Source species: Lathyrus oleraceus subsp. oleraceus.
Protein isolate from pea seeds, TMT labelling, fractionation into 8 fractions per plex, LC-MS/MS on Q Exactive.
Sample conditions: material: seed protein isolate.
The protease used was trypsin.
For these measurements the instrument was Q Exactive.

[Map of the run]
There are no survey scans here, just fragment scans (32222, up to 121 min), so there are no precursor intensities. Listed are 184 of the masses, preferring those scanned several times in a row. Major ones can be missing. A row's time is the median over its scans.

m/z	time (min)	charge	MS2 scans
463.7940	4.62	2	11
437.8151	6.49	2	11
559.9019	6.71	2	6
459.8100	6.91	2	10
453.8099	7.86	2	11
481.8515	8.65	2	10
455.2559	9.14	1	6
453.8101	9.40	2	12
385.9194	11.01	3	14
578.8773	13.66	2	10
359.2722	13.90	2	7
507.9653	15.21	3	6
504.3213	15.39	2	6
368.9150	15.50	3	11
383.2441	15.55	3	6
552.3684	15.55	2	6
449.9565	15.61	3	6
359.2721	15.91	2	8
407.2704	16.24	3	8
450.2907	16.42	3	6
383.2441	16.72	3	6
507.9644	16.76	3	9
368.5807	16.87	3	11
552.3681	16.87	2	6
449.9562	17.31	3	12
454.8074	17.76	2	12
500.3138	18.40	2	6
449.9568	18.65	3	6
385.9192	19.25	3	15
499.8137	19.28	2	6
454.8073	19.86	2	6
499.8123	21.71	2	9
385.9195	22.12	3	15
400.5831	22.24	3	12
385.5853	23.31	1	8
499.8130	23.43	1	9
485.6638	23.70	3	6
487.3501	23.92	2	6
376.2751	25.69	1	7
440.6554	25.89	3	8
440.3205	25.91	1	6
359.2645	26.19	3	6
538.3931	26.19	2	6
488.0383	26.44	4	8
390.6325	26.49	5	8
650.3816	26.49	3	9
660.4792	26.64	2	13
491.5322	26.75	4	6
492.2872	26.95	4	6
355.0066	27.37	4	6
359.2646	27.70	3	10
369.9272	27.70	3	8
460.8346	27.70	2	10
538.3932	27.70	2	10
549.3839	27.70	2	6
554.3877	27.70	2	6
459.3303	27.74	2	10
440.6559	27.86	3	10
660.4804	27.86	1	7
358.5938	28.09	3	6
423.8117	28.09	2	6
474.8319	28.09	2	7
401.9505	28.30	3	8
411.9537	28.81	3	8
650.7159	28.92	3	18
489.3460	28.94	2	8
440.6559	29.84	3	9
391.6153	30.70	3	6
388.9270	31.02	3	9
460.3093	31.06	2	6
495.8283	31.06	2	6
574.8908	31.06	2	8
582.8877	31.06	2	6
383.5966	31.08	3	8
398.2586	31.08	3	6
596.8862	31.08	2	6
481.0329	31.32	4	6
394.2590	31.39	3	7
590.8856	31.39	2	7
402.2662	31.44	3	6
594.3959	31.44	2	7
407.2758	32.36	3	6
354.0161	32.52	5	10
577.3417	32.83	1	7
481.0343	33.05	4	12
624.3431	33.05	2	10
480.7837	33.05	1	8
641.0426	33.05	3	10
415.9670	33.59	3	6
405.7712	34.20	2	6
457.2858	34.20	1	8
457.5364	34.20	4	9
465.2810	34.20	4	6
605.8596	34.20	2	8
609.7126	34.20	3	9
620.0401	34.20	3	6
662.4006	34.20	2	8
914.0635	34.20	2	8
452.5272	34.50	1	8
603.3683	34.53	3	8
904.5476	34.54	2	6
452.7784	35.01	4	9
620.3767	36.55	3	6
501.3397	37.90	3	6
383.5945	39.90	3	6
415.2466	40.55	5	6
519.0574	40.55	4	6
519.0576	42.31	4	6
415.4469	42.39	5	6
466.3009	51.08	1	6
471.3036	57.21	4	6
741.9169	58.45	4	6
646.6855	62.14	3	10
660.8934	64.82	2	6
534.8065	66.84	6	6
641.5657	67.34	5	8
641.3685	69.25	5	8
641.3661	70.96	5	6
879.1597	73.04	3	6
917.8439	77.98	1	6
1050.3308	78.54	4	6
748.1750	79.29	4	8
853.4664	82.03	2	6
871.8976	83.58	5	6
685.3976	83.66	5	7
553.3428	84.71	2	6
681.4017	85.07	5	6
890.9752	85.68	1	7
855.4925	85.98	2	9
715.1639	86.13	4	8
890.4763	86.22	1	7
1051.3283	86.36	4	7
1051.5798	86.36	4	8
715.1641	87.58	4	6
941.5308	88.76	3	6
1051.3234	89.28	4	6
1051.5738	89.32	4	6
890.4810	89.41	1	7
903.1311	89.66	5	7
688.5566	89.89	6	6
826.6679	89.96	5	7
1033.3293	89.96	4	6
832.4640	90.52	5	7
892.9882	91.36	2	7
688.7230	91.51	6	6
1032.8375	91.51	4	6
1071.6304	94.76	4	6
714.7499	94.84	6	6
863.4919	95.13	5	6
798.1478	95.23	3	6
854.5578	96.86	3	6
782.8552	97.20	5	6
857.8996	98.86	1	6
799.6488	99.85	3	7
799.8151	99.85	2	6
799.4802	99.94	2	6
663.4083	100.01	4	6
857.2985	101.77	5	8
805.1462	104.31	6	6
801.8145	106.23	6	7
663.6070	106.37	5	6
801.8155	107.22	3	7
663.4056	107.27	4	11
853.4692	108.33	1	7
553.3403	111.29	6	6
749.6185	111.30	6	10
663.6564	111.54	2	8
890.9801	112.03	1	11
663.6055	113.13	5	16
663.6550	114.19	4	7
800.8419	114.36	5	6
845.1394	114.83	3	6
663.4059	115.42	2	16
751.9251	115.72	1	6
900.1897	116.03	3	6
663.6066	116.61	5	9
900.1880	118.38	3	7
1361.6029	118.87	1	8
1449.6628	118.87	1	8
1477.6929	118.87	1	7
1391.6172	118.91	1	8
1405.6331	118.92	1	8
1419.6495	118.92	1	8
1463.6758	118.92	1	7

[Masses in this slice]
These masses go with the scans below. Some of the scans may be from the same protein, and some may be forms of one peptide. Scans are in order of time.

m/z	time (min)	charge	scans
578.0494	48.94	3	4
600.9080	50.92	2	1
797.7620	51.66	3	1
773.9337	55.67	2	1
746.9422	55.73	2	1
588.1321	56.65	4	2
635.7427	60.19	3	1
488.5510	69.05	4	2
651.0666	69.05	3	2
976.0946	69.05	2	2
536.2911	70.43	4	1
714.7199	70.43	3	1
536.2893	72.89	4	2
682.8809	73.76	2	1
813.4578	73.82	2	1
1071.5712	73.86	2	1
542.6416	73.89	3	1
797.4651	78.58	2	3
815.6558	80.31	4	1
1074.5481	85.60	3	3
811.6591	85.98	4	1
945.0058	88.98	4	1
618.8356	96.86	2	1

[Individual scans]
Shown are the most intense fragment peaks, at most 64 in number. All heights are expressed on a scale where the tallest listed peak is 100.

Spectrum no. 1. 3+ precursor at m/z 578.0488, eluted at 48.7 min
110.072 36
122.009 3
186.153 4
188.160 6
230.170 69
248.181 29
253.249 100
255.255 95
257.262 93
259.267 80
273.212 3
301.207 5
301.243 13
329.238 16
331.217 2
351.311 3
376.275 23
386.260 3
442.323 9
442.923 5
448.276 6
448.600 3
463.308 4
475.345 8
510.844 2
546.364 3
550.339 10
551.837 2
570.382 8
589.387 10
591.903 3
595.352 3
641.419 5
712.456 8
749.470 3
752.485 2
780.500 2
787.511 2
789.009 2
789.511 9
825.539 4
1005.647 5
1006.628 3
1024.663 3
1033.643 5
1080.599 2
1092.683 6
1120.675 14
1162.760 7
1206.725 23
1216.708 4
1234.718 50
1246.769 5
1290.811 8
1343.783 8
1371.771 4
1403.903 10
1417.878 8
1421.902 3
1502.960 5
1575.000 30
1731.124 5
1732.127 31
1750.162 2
Matched peaks: 376.275 = y1 +K(+229.16); 463.308 = y2 +S; 550.339 = y3 +S; 510.844 = y5^2+ +LK(+229.16); 546.364 = y6^2+ +A; 1162.760 = y7 +A; 1290.811 = y8 +Q; 1403.903 = y9 +L; 329.238 = b1 +(+229.16)-V; 442.323 = b2 +L; 570.382 = b3 +Q; 641.419 = b4 +A; 712.456 = b5 +A; 825.539 = b6 +L; 591.903 = b7^2+ +K(+229.16); 301.243 = a1; 1732.127 = p; 230.170 = whole tag
First choice: (+229.16)-VLQAALK(+229.16)SSK(+229.16) (very likely, 90%)
Source protein: p54 protein (p54, O49927)

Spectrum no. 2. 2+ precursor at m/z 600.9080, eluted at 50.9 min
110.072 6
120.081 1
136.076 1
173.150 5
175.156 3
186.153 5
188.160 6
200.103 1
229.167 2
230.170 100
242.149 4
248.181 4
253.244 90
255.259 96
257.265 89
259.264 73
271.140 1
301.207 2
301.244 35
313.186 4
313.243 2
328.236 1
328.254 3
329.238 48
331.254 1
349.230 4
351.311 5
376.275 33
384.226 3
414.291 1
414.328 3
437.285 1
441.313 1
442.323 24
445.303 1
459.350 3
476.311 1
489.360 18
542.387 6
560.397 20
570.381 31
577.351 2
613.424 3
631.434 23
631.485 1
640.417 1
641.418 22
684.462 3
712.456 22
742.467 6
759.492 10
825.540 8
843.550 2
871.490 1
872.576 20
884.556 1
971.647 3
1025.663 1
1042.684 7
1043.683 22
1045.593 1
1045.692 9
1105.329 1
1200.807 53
Compared with scan 1, the neutral mass is about 531.32 Da lighter. Recurring here: scan 1's b1, b2, b3, b4, b5, b6 and y1. Moved by the same mass: that scan's y7 to 631.434 (y4 here), y8 to 759.492 (y5 here), y9 to 872.576 (y6 here).
Matched peaks: 376.275 = y1 +K(+229.16); 489.360 = y2 +L; 560.397 = y3 +A; 631.434 = y4 +A; 759.492 = y5 +Q; 872.576 = y6 +L; 329.238 = b1 +(+229.16)-V; 442.323 = b2 +L; 570.381 = b3 +Q; 641.418 = b4 +A; 712.456 = b5 +A; 825.540 = b6 +L; 613.424 = y4-H2O; 742.467 = y5-NH3; 301.244 = a1; 414.328 = a2; 542.387 = a3; 684.462 = a5; 1200.807 = p; 271.140 = internal-QAA; 313.186 = internal-LQA; 384.226 = internal-LQAA; 230.170 = whole tag
First choice: (+229.16)-VLQAALK(+229.16) (near certain, 99%)
Source protein: p54 protein (p54, O49927)

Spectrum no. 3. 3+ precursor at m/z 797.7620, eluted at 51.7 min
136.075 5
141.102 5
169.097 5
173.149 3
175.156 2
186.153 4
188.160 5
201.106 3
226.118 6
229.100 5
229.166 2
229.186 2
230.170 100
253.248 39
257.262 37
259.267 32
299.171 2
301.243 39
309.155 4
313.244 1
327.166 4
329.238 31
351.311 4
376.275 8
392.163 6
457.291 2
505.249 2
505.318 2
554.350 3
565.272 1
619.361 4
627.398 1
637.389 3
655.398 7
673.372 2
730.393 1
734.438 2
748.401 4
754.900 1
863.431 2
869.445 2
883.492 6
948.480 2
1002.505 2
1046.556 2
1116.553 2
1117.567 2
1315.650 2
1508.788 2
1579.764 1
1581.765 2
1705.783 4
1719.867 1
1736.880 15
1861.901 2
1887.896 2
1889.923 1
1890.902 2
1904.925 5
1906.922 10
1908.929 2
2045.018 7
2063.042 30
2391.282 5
Matched peaks: 376.275 = y1 +K(+229.16); 505.318 = y2 +E; 619.361 = y3 +N; 748.401 = y4 +E; 863.431 = y5 +D; 673.372 = y9^2+; 1508.788 = y10 +Y; 754.900 = y10^2+; 1736.880 = y12 +PM; 2063.042 = y16; 329.238 = b1 +(+229.16)-V; 554.350 = b4 +PAG; 655.398 = b5 +T; 883.492 = b7 +PM; 1046.556 = b8 +Y; 730.393 = y4-H2O; 1002.505 = y6-NH3; 1116.553 = y7-NH3; 1719.867 = y12-NH3; 2045.018 = y16-H2O; 637.389 = b5-H2O; 734.438 = b6-H2O; 301.243 = a1; 627.398 = a5; 2391.282 = p; 226.118 = internal-PAG; 327.166 = internal-PAGT; 392.163 = internal-PMY; 505.249 = internal-PMYL; 136.075 = imm(Y); 230.170 = whole tag
First choice: (+229.16)-VPAGTPMYLVNRDENEK(+229.16) (near certain, 99%)
Source protein: p54 protein (p54, O49927)

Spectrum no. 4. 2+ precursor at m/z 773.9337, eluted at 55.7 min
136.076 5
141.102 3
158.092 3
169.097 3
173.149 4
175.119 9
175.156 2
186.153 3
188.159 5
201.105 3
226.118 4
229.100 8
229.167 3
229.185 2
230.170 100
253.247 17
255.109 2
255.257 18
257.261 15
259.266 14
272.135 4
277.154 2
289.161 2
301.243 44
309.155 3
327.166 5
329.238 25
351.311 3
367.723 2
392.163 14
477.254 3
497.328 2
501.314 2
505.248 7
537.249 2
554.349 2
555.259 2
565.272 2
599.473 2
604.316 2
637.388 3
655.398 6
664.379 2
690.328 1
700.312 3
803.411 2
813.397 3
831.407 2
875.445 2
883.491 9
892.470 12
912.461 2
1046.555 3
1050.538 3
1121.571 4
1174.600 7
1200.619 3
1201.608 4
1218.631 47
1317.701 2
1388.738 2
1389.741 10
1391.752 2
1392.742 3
Compared with scan 3, this peptide measures about 844.41 Da lighter. Recurring here: scan 3's b1, b4, b5, b7 and b8. Shifted by that mass: scan 3's y10 to 664.379 (y5 here), y12 to 892.470 (y7 here), y16 to 1218.631 (y11 here).
Matched peaks: 175.119 = y1 +R; 289.161 = y2 +N; 501.314 = y4 +LV; 664.379 = y5 +Y; 892.470 = y7 +PM; 1050.538 = y9 +GT; 1121.571 = y10 +A; 1218.631 = y11 +P; 329.238 = b1 +(+229.16)-V; 497.328 = b3 +PA; 554.349 = b4 +G; 655.398 = b5 +T; 883.491 = b7 +PM; 1046.555 = b8 +Y; 158.092 = y1-NH3; 272.135 = y2-NH3; 875.445 = y7-NH3; 1200.619 = y11-H2O; 1201.608 = y11-NH3; 637.388 = b5-H2O; 301.243 = a1; 226.118 = internal-PAG; 327.166 = internal-PAGT; 392.163 = internal-PMY; 505.248 = internal-PMYL; 555.259 = internal-PAGTPM; 604.316 = internal-PMYLV; 136.076 = imm(Y); 230.170 = whole tag
First choice: (+229.16)-VPAGTPMYLVNR (near certain, 99%)
Source protein: p54 protein (p54, O49927)

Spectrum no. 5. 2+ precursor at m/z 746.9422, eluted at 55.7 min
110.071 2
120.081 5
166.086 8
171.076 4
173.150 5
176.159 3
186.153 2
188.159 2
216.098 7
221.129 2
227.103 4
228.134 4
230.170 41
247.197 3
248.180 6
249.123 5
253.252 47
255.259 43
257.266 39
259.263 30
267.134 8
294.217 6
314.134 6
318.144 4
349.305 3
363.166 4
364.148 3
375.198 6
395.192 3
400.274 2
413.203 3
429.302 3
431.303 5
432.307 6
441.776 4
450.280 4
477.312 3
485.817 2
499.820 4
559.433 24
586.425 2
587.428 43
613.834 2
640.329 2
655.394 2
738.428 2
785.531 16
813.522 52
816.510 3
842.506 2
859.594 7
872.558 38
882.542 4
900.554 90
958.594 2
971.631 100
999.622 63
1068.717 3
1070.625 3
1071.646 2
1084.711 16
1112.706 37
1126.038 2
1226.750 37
Matched peaks: 166.086 = y1 +F; 267.134 = y2 +T; 587.428 = b1 +(+229.16)-K(+229.16); 813.522 = b3 +PE; 900.554 = b4 +S; 999.622 = b5 +V; 1112.706 = b6 +L; 1226.750 = b7 +N; 249.123 = y2-H2O; 363.166 = y3-H2O; 364.148 = y3-NH3; 882.542 = b4-H2O; 441.776 = b4-H2O^2+; 655.394 = b8-H2O^2+; 559.433 = a1; 785.531 = a3; 872.558 = a4; 971.631 = a5; 1084.711 = a6; 738.428 = p-NH3^2+; 216.098 = internal-NT; 227.103 = internal-PE; 228.134 = internal-LN; 314.134 = internal-PES; 413.203 = internal-PESV; 640.329 = internal-PESVLN; 120.081 = imm(F); 230.170 = whole tag
First choice: (+229.16)-K(+229.16)PESVLNTF (near certain, 99%)
Source protein: p54 protein (p54, O49927)

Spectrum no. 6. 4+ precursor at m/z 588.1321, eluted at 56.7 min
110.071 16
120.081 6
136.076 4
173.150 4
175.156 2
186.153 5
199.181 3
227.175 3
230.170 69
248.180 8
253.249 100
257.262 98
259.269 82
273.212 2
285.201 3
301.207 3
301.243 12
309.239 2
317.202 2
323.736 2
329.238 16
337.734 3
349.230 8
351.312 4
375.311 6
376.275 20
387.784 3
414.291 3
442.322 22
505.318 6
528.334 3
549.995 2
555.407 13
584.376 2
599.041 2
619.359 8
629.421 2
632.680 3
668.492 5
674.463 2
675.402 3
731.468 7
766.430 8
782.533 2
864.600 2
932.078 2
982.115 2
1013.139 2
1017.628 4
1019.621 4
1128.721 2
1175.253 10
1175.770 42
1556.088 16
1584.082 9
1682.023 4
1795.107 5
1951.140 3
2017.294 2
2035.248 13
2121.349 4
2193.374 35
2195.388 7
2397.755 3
Matched peaks: 376.275 = y1 +K(+229.16); 1682.023 = y8; 1795.107 = y9 +L; 599.041 = y9^3+; 329.238 = b1 +(+229.16)-V; 442.322 = b2 +L; 555.407 = b3 +I; 668.492 = b4 +L; 782.533 = b5 +N; 301.243 = a1; 1175.253 = p^2+; 120.081 = imm(F); 230.170 = whole tag
First choice: (+229.16)-VLILNK(+229.16)FNEK(+229.16)SK(+229.16) (very likely, 90%)
Source protein: p54 protein (p54, O49927)

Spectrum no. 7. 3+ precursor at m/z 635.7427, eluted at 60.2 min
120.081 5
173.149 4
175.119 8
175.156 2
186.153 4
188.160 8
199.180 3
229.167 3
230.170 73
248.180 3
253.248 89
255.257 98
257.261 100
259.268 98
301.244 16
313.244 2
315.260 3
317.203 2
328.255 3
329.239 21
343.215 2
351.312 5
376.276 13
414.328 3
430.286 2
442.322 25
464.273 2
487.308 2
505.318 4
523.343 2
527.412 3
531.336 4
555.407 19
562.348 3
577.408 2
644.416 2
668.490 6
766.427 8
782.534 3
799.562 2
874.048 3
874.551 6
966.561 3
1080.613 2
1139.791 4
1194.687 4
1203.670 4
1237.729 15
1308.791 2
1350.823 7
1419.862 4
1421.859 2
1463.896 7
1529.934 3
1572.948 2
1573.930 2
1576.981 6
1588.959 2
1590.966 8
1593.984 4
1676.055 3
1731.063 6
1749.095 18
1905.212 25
Against scan 6, the neutral mass is about 444.29 Da lighter. The peaks in common include scan 6's b1, b2, b3, b4, b5 and y1. Shifted by that mass: scan 6's y8 to 1237.729 (y6 here), y9 to 1350.823 (y7 here).
Matched peaks: 376.276 = y1 +K(+229.16); 505.318 = y2 +E; 766.427 = y4 +FN; 562.348 = y5^2+ +K(+229.16); 1237.729 = y6 +N; 1350.823 = y7 +L; 1463.896 = y8 +I; 1576.981 = y9 +L; 329.239 = b1 +(+229.16)-V; 442.322 = b2 +L; 555.407 = b3 +I; 668.490 = b4 +L; 782.534 = b5 +N; 1139.791 = b6 +K(+229.16); 1529.934 = b9 +FNE; 487.308 = y2-H2O; 301.244 = a1; 414.328 = a2; 527.412 = a3; 1905.212 = p; 120.081 = imm(F); 230.170 = whole tag
First choice: (+229.16)-VLILNK(+229.16)FNEK(+229.16) (near certain, 99%)
Source protein: p54 protein (p54, O49927)

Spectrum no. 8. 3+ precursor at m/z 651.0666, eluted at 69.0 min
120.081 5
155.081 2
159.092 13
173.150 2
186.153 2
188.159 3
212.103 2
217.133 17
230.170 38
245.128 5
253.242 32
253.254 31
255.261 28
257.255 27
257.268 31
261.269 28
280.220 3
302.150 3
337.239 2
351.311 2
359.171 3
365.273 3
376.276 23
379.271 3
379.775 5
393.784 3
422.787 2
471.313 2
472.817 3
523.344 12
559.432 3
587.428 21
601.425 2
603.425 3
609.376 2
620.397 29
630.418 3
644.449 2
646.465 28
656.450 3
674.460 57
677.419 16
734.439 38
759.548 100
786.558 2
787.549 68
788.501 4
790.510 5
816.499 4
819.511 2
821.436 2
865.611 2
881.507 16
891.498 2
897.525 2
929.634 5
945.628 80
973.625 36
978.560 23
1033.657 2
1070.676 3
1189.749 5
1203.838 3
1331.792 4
Matched peaks: 376.276 = y1 +K(+229.16); 523.344 = y2 +F; 620.397 = y3 +P; 677.419 = y4 +G; 734.439 = y5 +G; 881.507 = y6 +F; 978.560 = y7 +P; 587.428 = b1 +(+229.16)-K(+229.16); 674.460 = b2 +S; 787.549 = b3 +L; 973.625 = b4 +W; 1070.676 = b5 +P; 609.376 = b6^2+ +F; 1331.792 = b8 +GG; 656.450 = b2-H2O; 559.432 = a1; 646.465 = a2; 759.548 = a3; 945.628 = a4; 155.081 = internal-GP; 212.103 = internal-GGP; 217.133 = internal-PF-CO; 245.128 = internal-PF; 302.150 = internal-PFG; 359.171 = internal-PFGG; 120.081 = imm(F); 159.092 = imm(W); 230.170 = whole tag
First choice: (+229.16)-K(+229.16)SLWPFGGPFK(+229.16) (near certain, 99%)
Source protein: p54 protein (p54, O49927)

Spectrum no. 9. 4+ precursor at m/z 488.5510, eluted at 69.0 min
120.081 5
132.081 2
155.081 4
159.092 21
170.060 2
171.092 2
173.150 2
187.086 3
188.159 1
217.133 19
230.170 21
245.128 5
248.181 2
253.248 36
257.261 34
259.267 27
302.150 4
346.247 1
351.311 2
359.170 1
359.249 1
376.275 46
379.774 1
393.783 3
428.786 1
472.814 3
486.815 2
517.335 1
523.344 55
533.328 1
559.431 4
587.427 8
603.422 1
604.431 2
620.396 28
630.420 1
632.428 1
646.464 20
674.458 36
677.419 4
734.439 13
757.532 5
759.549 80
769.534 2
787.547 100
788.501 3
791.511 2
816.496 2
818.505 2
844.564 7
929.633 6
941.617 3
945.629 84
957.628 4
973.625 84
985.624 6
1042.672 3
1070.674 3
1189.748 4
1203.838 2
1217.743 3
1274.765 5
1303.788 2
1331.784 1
The same neutral mass as scan 8, in a different charge state and at about the same time. Shared peaks include that scan's b4, b5, b8, y1, y2, y3, y4 and y5.
Matched peaks: 376.275 = y1 +K(+229.16); 523.344 = y2 +F; 620.396 = y3 +P; 677.419 = y4 +G; 734.439 = y5 +G; 587.427 = b1 +(+229.16)-K(+229.16); 674.458 = b2 +S; 787.547 = b3 +L; 973.625 = b4 +W; 1070.674 = b5 +P; 1217.743 = b6 +F; 1274.765 = b7 +G; 1331.784 = b8 +G; 359.249 = y1-NH3; 769.534 = b3-H2O; 559.431 = a1; 646.464 = a2; 759.549 = a3; 945.629 = a4; 1189.748 = a6; 1303.788 = a8; 155.081 = internal-GP; 217.133 = internal-PF-CO; 245.128 = internal-PF; 302.150 = internal-PFG; 359.170 = internal-PFGG; 120.081 = imm(F); 159.092 = imm(W); 230.170 = whole tag
First choice: (+229.16)-K(+229.16)SLWPFGGPFK(+229.16) (near certain, 99%)
Source protein: p54 protein (p54, O49927)

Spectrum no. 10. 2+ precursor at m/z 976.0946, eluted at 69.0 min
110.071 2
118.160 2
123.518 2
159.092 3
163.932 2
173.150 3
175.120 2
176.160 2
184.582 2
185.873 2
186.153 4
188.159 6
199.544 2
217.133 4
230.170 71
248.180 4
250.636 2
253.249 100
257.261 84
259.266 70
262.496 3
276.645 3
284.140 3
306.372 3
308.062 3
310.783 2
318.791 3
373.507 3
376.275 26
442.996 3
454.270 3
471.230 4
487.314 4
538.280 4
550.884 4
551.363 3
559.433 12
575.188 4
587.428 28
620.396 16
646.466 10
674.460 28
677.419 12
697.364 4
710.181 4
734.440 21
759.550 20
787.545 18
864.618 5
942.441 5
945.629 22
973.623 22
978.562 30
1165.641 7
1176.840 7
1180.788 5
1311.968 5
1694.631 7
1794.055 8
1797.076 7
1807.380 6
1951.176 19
Same neutral mass as scan 9, in a different charge state and at about the same time. The peaks in common include scan 9's b1, b2, b3, b4, y1, y3, y4 and y5.
Matched peaks: 376.275 = y1 +K(+229.16); 620.396 = y3 +PF; 677.419 = y4 +G; 734.440 = y5 +G; 978.562 = y7 +PF; 587.428 = b1 +(+229.16)-K(+229.16); 674.460 = b2 +S; 787.545 = b3 +L; 973.623 = b4 +W; 559.433 = a1; 646.466 = a2; 759.550 = a3; 945.629 = a4; 1951.176 = p; 159.092 = imm(W); 230.170 = whole tag
First choice: (+229.16)-K(+229.16)SLWPFGGPFK(+229.16) (near certain, 99%)
Source protein: p54 protein (p54, O49927)

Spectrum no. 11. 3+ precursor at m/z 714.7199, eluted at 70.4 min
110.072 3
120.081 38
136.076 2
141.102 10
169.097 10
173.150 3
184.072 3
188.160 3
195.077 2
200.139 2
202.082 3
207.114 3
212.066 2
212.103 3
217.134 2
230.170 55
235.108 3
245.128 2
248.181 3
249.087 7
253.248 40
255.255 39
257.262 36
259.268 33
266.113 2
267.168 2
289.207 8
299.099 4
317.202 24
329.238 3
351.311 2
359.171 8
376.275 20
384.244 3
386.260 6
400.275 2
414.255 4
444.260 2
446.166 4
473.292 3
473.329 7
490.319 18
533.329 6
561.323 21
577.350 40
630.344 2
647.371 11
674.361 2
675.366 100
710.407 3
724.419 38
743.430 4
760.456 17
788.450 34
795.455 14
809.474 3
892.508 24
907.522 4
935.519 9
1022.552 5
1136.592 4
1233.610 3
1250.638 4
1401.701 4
Matched peaks: 376.275 = y1 +K(+229.16); 490.319 = y2 +N; 577.350 = y3 +S; 724.419 = y4 +F; 795.455 = y5 +A; 892.508 = y6 +P; 317.202 = b1 +(+229.16)-S; 414.255 = b2 +P; 561.323 = b3 +F; 675.366 = b4 +N; 788.450 = b5 +I; 935.519 = b6 +F; 1022.552 = b7 +S; 1136.592 = b8 +N; 1250.638 = b9 +N; 473.292 = y2-NH3; 1233.610 = b9-NH3; 1401.701 = b11-NH3; 289.207 = a1; 386.260 = a2; 533.329 = a3; 647.371 = a4; 760.456 = a5; 907.522 = a6; 141.102 = internal-PA-CO; 169.097 = internal-PA; 184.072 = internal-SN-H2O; 202.082 = internal-SN; 207.114 = internal-FS-CO; 212.103 = internal-NP; 217.134 = internal-PF-CO; 235.108 = internal-FS; 245.128 = internal-PF; 359.171 = internal-PFN; 120.081 = imm(F); 230.170 = whole tag
First choice: (+229.16)-SPFNIFSNNPAFSNK(+229.16) (near certain, 99%)
Source protein: p54 protein (p54, O49927)

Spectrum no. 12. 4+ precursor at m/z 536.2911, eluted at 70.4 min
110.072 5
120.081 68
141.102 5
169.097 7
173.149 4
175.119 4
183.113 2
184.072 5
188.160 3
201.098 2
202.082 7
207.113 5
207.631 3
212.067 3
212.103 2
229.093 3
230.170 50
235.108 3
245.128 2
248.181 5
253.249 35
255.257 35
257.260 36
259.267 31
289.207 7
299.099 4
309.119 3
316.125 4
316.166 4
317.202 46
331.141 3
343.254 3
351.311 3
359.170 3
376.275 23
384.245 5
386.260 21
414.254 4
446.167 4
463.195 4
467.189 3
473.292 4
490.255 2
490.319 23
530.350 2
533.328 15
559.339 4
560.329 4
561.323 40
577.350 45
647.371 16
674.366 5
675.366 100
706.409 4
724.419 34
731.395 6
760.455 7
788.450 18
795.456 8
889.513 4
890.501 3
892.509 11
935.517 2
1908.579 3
The same neutral mass as scan 11, at another charge and at about the same time. The peaks in common include that scan's b5, b6, y1, y2, y3, y4, y5 and y6.
Matched peaks: 376.275 = y1 +K(+229.16); 490.319 = y2 +N; 577.350 = y3 +S; 724.419 = y4 +F; 795.456 = y5 +A; 892.509 = y6 +P; 317.202 = b1 +(+229.16)-S; 414.254 = b2 +P; 561.323 = b3 +F; 675.366 = b4 +N; 788.450 = b5 +I; 935.517 = b6 +F; 473.292 = y2-NH3; 559.339 = y3-H2O; 560.329 = y3-NH3; 706.409 = y4-H2O; 289.207 = a1; 386.260 = a2; 533.328 = a3; 647.371 = a4; 760.455 = a5; 141.102 = internal-PA-CO; 169.097 = internal-PA; 184.072 = internal-SN-H2O; 201.098 = internal-NN-CO; 202.082 = internal-SN; 207.113 = internal-FS-CO; 212.103 = internal-NP; 229.093 = internal-NN; 235.108 = internal-FS; 245.128 = internal-PF; 316.125 = internal-SNN; 316.166 = internal-PAF; 359.170 = internal-PFN; 463.195 = internal-FSNN; 120.081 = imm(F); 230.170 = whole tag
First choice: (+229.16)-SPFNIFSNNPAFSNK(+229.16) (near certain, 99%)
Source protein: p54 protein (p54, O49927)

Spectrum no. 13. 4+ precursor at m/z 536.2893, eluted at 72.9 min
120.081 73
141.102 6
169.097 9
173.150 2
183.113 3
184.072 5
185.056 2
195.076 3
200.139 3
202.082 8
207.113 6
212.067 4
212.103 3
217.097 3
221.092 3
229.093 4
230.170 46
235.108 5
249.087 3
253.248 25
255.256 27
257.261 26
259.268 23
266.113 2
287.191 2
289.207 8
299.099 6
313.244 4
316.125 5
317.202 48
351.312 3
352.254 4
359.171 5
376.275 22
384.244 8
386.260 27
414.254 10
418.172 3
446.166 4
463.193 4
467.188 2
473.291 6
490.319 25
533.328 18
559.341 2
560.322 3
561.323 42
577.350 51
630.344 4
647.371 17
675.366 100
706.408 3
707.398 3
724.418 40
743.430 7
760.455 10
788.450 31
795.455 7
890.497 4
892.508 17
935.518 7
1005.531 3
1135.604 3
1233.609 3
The same precursor as scan 12, but 2 min later. Shared peaks include that scan's b5, b6, y1, y2, y3, y4, y5 and y6.
Matched peaks: 376.275 = y1 +K(+229.16); 490.319 = y2 +N; 577.350 = y3 +S; 724.418 = y4 +F; 795.455 = y5 +A; 892.508 = y6 +P; 317.202 = b1 +(+229.16)-S; 414.254 = b2 +P; 561.323 = b3 +F; 675.366 = b4 +N; 788.450 = b5 +I; 935.518 = b6 +F; 473.291 = y2-NH3; 559.341 = y3-H2O; 560.322 = y3-NH3; 706.408 = y4-H2O; 707.398 = y4-NH3; 1005.531 = b7-NH3; 1233.609 = b9-NH3; 289.207 = a1; 386.260 = a2; 533.328 = a3; 647.371 = a4; 760.455 = a5; 141.102 = internal-PA-CO; 169.097 = internal-PA; 184.072 = internal-SN-H2O; 202.082 = internal-SN; 207.113 = internal-FS-CO; 212.103 = internal-NP; 217.097 = internal-FS-H2O; 229.093 = internal-NN; 235.108 = internal-FS; 316.125 = internal-SNN; 359.171 = internal-PFN; 463.193 = internal-FSNN; 120.081 = imm(F); 230.170 = whole tag
First choice: (+229.16)-SPFNIFSNNPAFSNK(+229.16) (near certain, 99%)
Source protein: p54 protein (p54, O49927)

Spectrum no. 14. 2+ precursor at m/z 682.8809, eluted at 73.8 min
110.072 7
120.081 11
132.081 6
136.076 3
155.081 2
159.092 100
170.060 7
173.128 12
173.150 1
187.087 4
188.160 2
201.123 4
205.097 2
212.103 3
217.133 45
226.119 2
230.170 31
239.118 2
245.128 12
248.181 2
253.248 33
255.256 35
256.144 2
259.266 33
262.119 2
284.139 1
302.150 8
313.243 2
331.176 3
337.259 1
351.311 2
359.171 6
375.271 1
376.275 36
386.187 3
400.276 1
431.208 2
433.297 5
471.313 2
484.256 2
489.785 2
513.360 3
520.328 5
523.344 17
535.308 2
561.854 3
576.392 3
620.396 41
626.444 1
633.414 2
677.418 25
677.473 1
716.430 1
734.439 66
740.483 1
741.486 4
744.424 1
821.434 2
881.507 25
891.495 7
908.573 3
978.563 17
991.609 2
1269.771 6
Against scan 10, this peptide measures about 586.43 Da lighter. Shared peaks include scan 10's y1, y3, y4, y5 and y7. Shifted by that mass: scan 10's b3 to 201.123 (b2 here).
Matched peaks: 376.275 = y1 +K(+229.16); 523.344 = y2 +F; 620.396 = y3 +P; 677.418 = y4 +G; 734.439 = y5 +G; 881.507 = y6 +F; 978.563 = y7 +P; 489.785 = y7^2+; 201.123 = b2 +SL; 484.256 = b4 +WP; 173.128 = a2; 155.081 = internal-GP; 205.097 = internal-FG; 212.103 = internal-GGP; 217.133 = internal-PF-CO; 245.128 = internal-PF; 256.144 = internal-WP-CO; 262.119 = internal-FGG; 284.139 = internal-WP; 302.150 = internal-PFG; 359.171 = internal-PFGG; 431.208 = internal-WPF; 120.081 = imm(F); 159.092 = imm(W); 230.170 = whole tag
First choice: SLWPFGGPFK(+229.16) (near certain, 99%)
Source protein: p54 protein (p54, O49927)

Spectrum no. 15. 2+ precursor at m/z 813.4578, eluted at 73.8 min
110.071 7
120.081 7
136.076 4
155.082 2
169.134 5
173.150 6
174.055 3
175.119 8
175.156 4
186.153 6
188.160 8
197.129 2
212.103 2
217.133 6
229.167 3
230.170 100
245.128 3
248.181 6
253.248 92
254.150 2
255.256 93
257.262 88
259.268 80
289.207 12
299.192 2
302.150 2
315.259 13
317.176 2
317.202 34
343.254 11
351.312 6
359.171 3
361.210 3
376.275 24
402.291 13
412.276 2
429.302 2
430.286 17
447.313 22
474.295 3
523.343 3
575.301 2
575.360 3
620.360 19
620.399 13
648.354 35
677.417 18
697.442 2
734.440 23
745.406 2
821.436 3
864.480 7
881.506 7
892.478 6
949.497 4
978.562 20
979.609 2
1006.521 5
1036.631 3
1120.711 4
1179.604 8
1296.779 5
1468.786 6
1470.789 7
Compared with scan 14, this peptide measures about 261.15 Da heavier. Shared peaks include that scan's y1, y2, y3, y4, y5, y6 and y7. Moved by the same mass: scan 14's b4 to 745.406.
Matched peaks: 376.275 = y1 +K(+229.16); 523.343 = y2 +F; 620.399 = y3 +P; 677.417 = y4 +G; 734.440 = y5 +G; 881.506 = y6 +F; 978.562 = y7 +P; 317.202 = b1 +(+229.16)-S; 430.286 = b2 +L; 648.354 = b3 +W(+31.99); 745.406 = b4 +P; 892.478 = b5 +F; 949.497 = b6 +G; 1006.521 = b7 +G; 864.480 = y6-NH3; 1179.604 = y8-NH3; 412.276 = b2-H2O; 289.207 = a1; 402.291 = a2; 620.360 = a3; 212.103 = internal-GGP; 302.150 = internal-PFG; 359.171 = internal-PFGG; 120.081 = imm(F); 230.170 = whole tag
First choice: (+229.16)-SLW(+31.99)PFGGPFK(+229.16) (very likely, 90%)
Source protein: p54 protein (p54, O49927)

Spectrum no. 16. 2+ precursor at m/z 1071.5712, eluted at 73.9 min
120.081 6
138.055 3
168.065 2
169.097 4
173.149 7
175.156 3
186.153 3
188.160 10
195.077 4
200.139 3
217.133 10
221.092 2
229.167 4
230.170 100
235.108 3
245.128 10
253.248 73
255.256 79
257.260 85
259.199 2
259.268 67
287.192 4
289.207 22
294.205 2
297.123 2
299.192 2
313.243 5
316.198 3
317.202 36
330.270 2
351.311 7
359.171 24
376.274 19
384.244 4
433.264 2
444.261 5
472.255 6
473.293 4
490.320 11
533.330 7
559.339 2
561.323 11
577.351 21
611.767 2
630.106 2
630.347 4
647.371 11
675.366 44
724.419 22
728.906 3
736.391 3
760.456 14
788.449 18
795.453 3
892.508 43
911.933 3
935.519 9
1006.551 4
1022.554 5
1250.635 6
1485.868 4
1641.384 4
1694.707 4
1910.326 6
Same neutral mass as scan 13, at another charge. The peaks in common include scan 13's b5, b6, y1, y2, y3, y4, y5 and y6.
Matched peaks: 376.274 = y1 +K(+229.16); 490.320 = y2 +N; 577.351 = y3 +S; 724.419 = y4 +F; 795.453 = y5 +A; 892.508 = y6 +P; 1006.551 = y7 +N; 317.202 = b1 +(+229.16)-S; 561.323 = b3 +PF; 675.366 = b4 +N; 788.449 = b5 +I; 935.519 = b6 +F; 1022.554 = b7 +S; 1250.635 = b9 +NN; 473.293 = y2-NH3; 559.339 = y3-H2O; 289.207 = a1; 533.330 = a3; 647.371 = a4; 760.456 = a5; 359.171 = internal-PFN; 472.255 = internal-PFNI; 120.081 = imm(F); 230.170 = whole tag
First choice: (+229.16)-SPFNIFSNNPAFSNK(+229.16) (near certain, 99%)
Source protein: p54 protein (p54, O49927)

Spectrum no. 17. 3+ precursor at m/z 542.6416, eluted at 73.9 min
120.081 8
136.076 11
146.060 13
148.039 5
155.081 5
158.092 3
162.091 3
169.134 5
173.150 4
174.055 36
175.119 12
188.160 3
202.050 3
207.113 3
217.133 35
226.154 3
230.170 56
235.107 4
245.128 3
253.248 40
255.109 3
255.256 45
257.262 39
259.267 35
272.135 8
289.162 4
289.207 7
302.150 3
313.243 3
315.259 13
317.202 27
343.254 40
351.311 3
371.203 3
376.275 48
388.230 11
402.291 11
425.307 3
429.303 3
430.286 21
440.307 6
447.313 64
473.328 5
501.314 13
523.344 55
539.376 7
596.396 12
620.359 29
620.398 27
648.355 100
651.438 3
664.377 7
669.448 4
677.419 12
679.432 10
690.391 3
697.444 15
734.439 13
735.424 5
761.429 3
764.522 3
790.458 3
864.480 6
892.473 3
Same neutral mass as scan 15, at another charge and at about the same time. Shared peaks include that scan's b2, b3, b5, y1, y2, y3, y4 and y5.
Matched peaks: 376.275 = y1 +K(+229.16); 523.344 = y2 +F; 620.398 = y3 +P; 677.419 = y4 +G; 734.439 = y5 +G; 317.202 = b1 +(+229.16)-S; 430.286 = b2 +L; 648.355 = b3 +W(+31.99); 892.473 = b5 +PF; 864.480 = y6-NH3; 289.207 = a1; 402.291 = a2; 620.359 = a3; 302.150 = internal-PFG; 120.081 = imm(F); 230.170 = whole tag
First choice: (+229.16)-SLW(+31.99)PFGGPFK(+229.16) (very likely, 90%)
Source protein: p54 protein (p54, O49927)

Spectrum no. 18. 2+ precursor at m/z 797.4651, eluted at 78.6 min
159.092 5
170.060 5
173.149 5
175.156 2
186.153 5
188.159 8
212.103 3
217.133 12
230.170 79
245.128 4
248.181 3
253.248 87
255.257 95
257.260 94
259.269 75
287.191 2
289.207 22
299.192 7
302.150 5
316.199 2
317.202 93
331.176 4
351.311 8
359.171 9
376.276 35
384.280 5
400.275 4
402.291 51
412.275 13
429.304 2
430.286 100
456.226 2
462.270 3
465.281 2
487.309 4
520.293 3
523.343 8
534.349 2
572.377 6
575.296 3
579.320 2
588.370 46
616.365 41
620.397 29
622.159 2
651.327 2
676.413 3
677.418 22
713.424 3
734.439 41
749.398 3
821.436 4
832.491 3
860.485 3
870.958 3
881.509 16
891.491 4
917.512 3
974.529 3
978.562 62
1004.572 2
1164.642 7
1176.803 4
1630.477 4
Against scan 14, the neutral mass is about 229.17 Da heavier. Shared peaks include that scan's y1, y2, y3, y4, y5, y6 and y7. Shifted by that mass: that scan's b2 to 430.286, b4 to 713.424.
Matched peaks: 376.276 = y1 +K(+229.16); 523.343 = y2 +F; 620.397 = y3 +P; 677.418 = y4 +G; 734.439 = y5 +G; 881.509 = y6 +F; 978.562 = y7 +P; 1164.642 = y8 +W; 317.202 = b1 +(+229.16)-S; 430.286 = b2 +L; 616.365 = b3 +W; 713.424 = b4 +P; 860.485 = b5 +F; 917.512 = b6 +G; 974.529 = b7 +G; 412.275 = b2-H2O; 289.207 = a1; 402.291 = a2; 588.370 = a3; 832.491 = a5; 212.103 = internal-GGP; 217.133 = internal-PF-CO; 245.128 = internal-PF; 302.150 = internal-PFG; 359.171 = internal-PFGG; 456.226 = internal-PFGGP; 159.092 = imm(W); 230.170 = whole tag
First choice: (+229.16)-SLWPFGGPFK(+229.16) (near certain, 99%)
Source protein: p54 protein (p54, O49927)

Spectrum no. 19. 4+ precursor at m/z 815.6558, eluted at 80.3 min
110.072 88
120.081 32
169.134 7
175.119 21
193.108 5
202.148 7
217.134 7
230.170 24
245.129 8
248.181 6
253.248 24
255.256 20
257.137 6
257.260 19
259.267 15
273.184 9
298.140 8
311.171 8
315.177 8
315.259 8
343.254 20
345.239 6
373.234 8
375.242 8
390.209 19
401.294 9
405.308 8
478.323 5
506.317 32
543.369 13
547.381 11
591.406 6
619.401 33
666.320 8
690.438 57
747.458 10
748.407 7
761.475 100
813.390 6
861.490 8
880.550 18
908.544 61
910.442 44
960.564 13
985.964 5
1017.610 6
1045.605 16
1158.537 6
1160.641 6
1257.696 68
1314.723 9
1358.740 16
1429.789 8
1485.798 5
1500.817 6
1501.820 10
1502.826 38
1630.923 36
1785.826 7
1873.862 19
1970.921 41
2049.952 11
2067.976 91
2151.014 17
Matched peaks: 175.119 = y1 +R; 390.209 = y4 +SAG; 666.320 = y6 +FE; 813.390 = y7 +F; 910.442 = y8 +P; 1873.862 = y18; 1970.921 = y19 +P; 985.964 = y19^2+; 2067.976 = y20 +P; 343.254 = b1 +(+229.16)-L; 506.317 = b2 +Y; 619.401 = b3 +I; 690.438 = b4 +A; 761.475 = b5 +A; 908.544 = b6 +F; 1045.605 = b7 +H; 2049.952 = y20-H2O; 2151.014 = y21-CH4SO; 315.259 = a1; 478.323 = a2; 591.406 = a3; 880.550 = a6; 1017.610 = a7; 217.134 = internal-PF-CO; 245.129 = internal-PF; 311.171 = internal-PVN; 110.072 = imm(H); 120.081 = imm(F); 230.170 = whole tag
First choice: (+229.16)-LYIAAFHM(+15.99)PPSSGSAPVNLEPFFESAGR + a sodium ion in place of a proton (+21.982 Da) (site open) (very likely, 85%) or (+229.16)-LYIAAFHMP(+15.99)PSSGSAPVNLEPFFESAGR with a sodium ion in place of a proton (+21.982 Da) (unlocalised) (long shot, 5%)
Source protein: p54 protein (p54, O49927)

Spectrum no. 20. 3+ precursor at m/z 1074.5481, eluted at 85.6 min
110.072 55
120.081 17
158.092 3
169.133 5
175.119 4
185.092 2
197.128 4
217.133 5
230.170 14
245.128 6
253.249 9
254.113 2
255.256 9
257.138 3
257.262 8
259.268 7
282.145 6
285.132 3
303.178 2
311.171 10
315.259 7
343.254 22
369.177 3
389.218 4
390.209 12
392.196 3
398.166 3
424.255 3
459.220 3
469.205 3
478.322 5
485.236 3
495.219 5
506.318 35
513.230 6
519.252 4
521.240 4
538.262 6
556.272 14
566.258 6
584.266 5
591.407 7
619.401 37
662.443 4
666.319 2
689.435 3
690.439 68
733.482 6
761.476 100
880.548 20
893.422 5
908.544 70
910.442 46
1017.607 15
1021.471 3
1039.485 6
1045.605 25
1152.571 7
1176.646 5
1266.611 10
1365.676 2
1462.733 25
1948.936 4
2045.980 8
Against scan 19, the neutral mass is about 37.97 Da lighter. Recurring here: that scan's b4, b5, b6, b7, y1, y4, y6 and y8.
Matched peaks: 175.119 = y1 +R; 303.178 = y3 +AG; 390.209 = y4 +S; 519.252 = y5 +E; 666.319 = y6 +F; 910.442 = y8 +PF; 1039.485 = y9 +E; 1152.571 = y10 +L; 1266.611 = y11 +N; 1365.676 = y12 +V; 1462.733 = y13 +P; 1948.936 = y19; 2045.980 = y20 +P; 343.254 = b1 +(+229.16)-L; 506.318 = b2 +Y; 619.401 = b3 +I; 690.439 = b4 +A; 761.476 = b5 +A; 908.544 = b6 +F; 1045.605 = b7 +H; 1176.646 = b8 +M; 158.092 = y1-NH3; 893.422 = y8-NH3; 1021.471 = y9-H2O; 315.259 = a1; 478.322 = a2; 591.407 = a3; 662.443 = a4; 733.482 = a5; 880.548 = a6; 1017.607 = a7; 169.133 = internal-PV-CO; 185.092 = internal-PS; 197.128 = internal-PV; 217.133 = internal-PF-CO; 245.128 = internal-PF; 257.138 = internal-FH-CO; 282.145 = internal-PPS; 285.132 = internal-FH; 311.171 = internal-PVN; 369.177 = internal-PPSS; 392.196 = internal-PFF; 424.255 = internal-PVNL; 513.230 = internal-FHMP; 521.240 = internal-EPFF; 110.072 = imm(H); 120.081 = imm(F); 230.170 = whole tag
First choice: (+229.16)-LYIAAFHMPPSSGSAPVNLEPFFESAGR (near certain, 99%)
Source protein: p54 protein (p54, O49927)

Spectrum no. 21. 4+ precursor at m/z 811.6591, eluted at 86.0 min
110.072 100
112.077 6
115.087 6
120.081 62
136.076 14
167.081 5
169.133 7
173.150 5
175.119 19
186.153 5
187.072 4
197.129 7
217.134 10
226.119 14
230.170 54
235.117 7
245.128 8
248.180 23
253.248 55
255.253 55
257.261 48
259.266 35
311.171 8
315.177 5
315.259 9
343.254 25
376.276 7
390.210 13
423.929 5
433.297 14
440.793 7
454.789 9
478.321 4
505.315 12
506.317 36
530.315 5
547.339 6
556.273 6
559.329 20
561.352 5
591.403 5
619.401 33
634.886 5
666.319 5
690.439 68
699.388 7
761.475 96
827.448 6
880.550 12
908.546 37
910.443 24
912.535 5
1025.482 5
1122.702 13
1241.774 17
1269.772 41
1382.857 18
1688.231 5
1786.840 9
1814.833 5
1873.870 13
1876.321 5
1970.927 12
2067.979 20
Against scan 19, this peptide measures about 15.99 Da lighter. The peaks in common include that scan's b6, y1, y4, y6, y8, y18, y19 and y20.
Matched peaks: 175.119 = y1 +R; 390.210 = y4 +SAG; 666.319 = y6 +FE; 910.443 = y8 +PF; 1786.840 = y17; 1873.870 = y18 +S; 1970.927 = y19 +P; 2067.979 = y20 +P; 343.254 = b1 +(+229.16)-L; 506.317 = b2 +Y; 619.401 = b3 +I; 690.439 = b4 +A; 761.475 = b5 +A; 908.546 = b6 +F; 1025.482 = y20-H2O^2+; 315.259 = a1; 478.321 = a2; 591.403 = a3; 880.550 = a6; 169.133 = internal-PV-CO; 197.129 = internal-PV; 217.134 = internal-PF-CO; 245.128 = internal-PF; 311.171 = internal-PVN; 110.072 = imm(H); 120.081 = imm(F); 136.076 = imm(Y); 230.170 = whole tag
First choice: (+229.16)-LYIAAFHMPPSSGSAPVNLEPFFESAGR with a sodium ion in place of a proton (+21.982 Da) (unlocalised) (very likely, 90%)
Source protein: p54 protein (p54, O49927)

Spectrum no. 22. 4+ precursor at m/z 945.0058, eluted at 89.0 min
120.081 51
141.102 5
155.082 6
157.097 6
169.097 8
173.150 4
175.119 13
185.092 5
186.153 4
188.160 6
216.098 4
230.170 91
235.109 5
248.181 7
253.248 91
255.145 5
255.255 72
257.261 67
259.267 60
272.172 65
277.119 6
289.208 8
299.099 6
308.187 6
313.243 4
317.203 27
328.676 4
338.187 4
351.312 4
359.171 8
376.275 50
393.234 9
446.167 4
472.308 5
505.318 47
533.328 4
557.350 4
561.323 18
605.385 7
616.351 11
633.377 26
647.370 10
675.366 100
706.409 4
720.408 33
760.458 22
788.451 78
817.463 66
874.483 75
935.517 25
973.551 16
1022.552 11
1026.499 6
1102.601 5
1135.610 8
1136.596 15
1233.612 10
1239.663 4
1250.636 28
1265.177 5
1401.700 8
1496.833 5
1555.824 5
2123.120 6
Relative to scan 11, this peptide measures about 1634.86 Da heavier. Recurring here: scan 11's b3, b4, b5, b6, b7, b8, b9 and y1.
Matched peaks: 376.275 = y1 +K(+229.16); 505.318 = y2 +E; 633.377 = y3 +Q; 720.408 = y4 +S; 817.463 = y5 +P; 874.483 = y6 +G; 973.551 = y7 +V; 1102.601 = y8 +E; 317.203 = b1 +(+229.16)-S; 561.323 = b3 +PF; 675.366 = b4 +N; 788.451 = b5 +I; 935.517 = b6 +F; 1022.552 = b7 +S; 1136.596 = b8 +N; 1250.636 = b9 +N; 616.351 = y3-NH3; 308.187 = y3-H2O^2+; 1233.612 = b9-NH3; 1401.700 = b11-NH3; 289.208 = a1; 533.328 = a3; 647.370 = a4; 760.458 = a5; 141.102 = internal-PA-CO; 155.082 = internal-GP; 157.097 = internal-VG; 169.097 = internal-PA; 185.092 = internal-PS; 216.098 = internal-SQ; 235.109 = internal-FS; 277.119 = internal-FE; 359.171 = internal-PFN; 472.308 = internal-NK(+229.16); 706.409 = internal-FSNK(+229.16); 120.081 = imm(F); 230.170 = whole tag
First choice: (+229.16)-SPFNIFSNNPAFSNK(+229.16)FGSLFEVGPSQEK(+229.16) (near certain, 99%)
Source protein: p54 protein (p54, O49927)

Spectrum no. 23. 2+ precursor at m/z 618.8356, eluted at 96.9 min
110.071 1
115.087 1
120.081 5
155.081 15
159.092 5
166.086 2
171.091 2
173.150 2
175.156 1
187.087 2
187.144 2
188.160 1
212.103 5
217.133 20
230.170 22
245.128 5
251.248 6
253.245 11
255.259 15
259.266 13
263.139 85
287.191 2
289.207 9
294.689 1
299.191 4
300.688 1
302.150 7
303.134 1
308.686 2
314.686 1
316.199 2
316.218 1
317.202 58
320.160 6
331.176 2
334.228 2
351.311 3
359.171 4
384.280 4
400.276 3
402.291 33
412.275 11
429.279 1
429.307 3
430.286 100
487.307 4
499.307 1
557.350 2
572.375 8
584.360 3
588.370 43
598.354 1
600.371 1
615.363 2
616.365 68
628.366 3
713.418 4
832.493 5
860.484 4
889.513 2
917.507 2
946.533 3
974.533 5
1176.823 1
Relative to scan 18, this peptide measures about 357.26 Da lighter. Shared peaks include that scan's b1, b2, b3, b4, b5, b6 and b7. Moved by the same mass: that scan's y2 to 166.086 (y1 here), y3 to 263.139 (y2 here), y4 to 320.160 (y3 here).
Matched peaks: 166.086 = y1 +F; 263.139 = y2 +P; 320.160 = y3 +G; 317.202 = b1 +(+229.16)-S; 430.286 = b2 +L; 616.365 = b3 +W; 713.418 = b4 +P; 860.484 = b5 +F; 917.507 = b6 +G; 974.533 = b7 +G; 245.128 = y2-H2O; 302.150 = y3-H2O; 359.171 = y4-H2O; 412.275 = b2-H2O; 598.354 = b3-H2O; 289.207 = a1; 402.291 = a2; 588.370 = a3; 832.493 = a5; 889.513 = a6; 946.533 = a7; 155.081 = internal-GP; 212.103 = internal-GGP; 120.081 = imm(F); 159.092 = imm(W); 230.170 = whole tag
First choice: (+229.16)-SLWPFGGPF (near certain, 99%)
Source protein: p54 protein (p54, O49927)

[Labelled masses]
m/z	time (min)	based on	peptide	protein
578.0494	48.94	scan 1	(+229.16)-VLQAALK(+229.16)SSK(+229.16)	p54
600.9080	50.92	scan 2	(+229.16)-VLQAALK(+229.16)	p54
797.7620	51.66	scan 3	(+229.16)-VPAGTPMYLVNRDENEK(+229.16)	p54
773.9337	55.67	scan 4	(+229.16)-VPAGTPMYLVNR	p54
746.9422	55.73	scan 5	(+229.16)-K(+229.16)PESVLNTF	p54
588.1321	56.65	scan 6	(+229.16)-VLILNK(+229.16)FNEK(+229.16)SK(+229.16)	p54
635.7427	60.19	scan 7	(+229.16)-VLILNK(+229.16)FNEK(+229.16)	p54
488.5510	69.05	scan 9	(+229.16)-K(+229.16)SLWPFGGPFK(+229.16)	p54
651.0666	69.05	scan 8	(+229.16)-K(+229.16)SLWPFGGPFK(+229.16)	p54
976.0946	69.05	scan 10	(+229.16)-K(+229.16)SLWPFGGPFK(+229.16)	p54
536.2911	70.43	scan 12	(+229.16)-SPFNIFSNNPAFSNK(+229.16)	p54
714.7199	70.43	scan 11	(+229.16)-SPFNIFSNNPAFSNK(+229.16)	p54
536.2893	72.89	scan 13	(+229.16)-SPFNIFSNNPAFSNK(+229.16)	p54
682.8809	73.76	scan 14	SLWPFGGPFK(+229.16)	p54
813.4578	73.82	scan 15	(+229.16)-SLW(+31.99)PFGGPFK(+229.16)	p54
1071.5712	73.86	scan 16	(+229.16)-SPFNIFSNNPAFSNK(+229.16)	p54
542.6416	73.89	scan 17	(+229.16)-SLW(+31.99)PFGGPFK(+229.16)	p54
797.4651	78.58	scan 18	(+229.16)-SLWPFGGPFK(+229.16)	p54
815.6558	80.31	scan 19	(+229.16)-LYIAAFHM(+15.99)PPSSGSAPVNLEPFFESAGR and a sodium ion in place of a proton (+21.982 Da), position not fixed by the fragments (site uncertain)	p54
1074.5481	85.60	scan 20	(+229.16)-LYIAAFHMPPSSGSAPVNLEPFFESAGR	p54
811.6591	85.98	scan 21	(+229.16)-LYIAAFHMPPSSGSAPVNLEPFFESAGR, carrying a sodium ion in place of a proton (+21.982 Da) at an undetermined site	p54
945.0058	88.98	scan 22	(+229.16)-SPFNIFSNNPAFSNK(+229.16)FGSLFEVGPSQEK(+229.16)	p54
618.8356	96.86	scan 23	(+229.16)-SLWPFGGPF	p54

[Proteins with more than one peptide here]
- Scans 1, 2, 3, 4, 5, 6, 7, 8, 9, 10, 11, 12, 13, 14, 15, 16, 17, 18, 19, 20, 21, 22 and 23: 13 peptides of p54 protein (p54, O49927). These scans cover residues 109-120, 182-235, 239-248 and 278-316 of its 483 residues.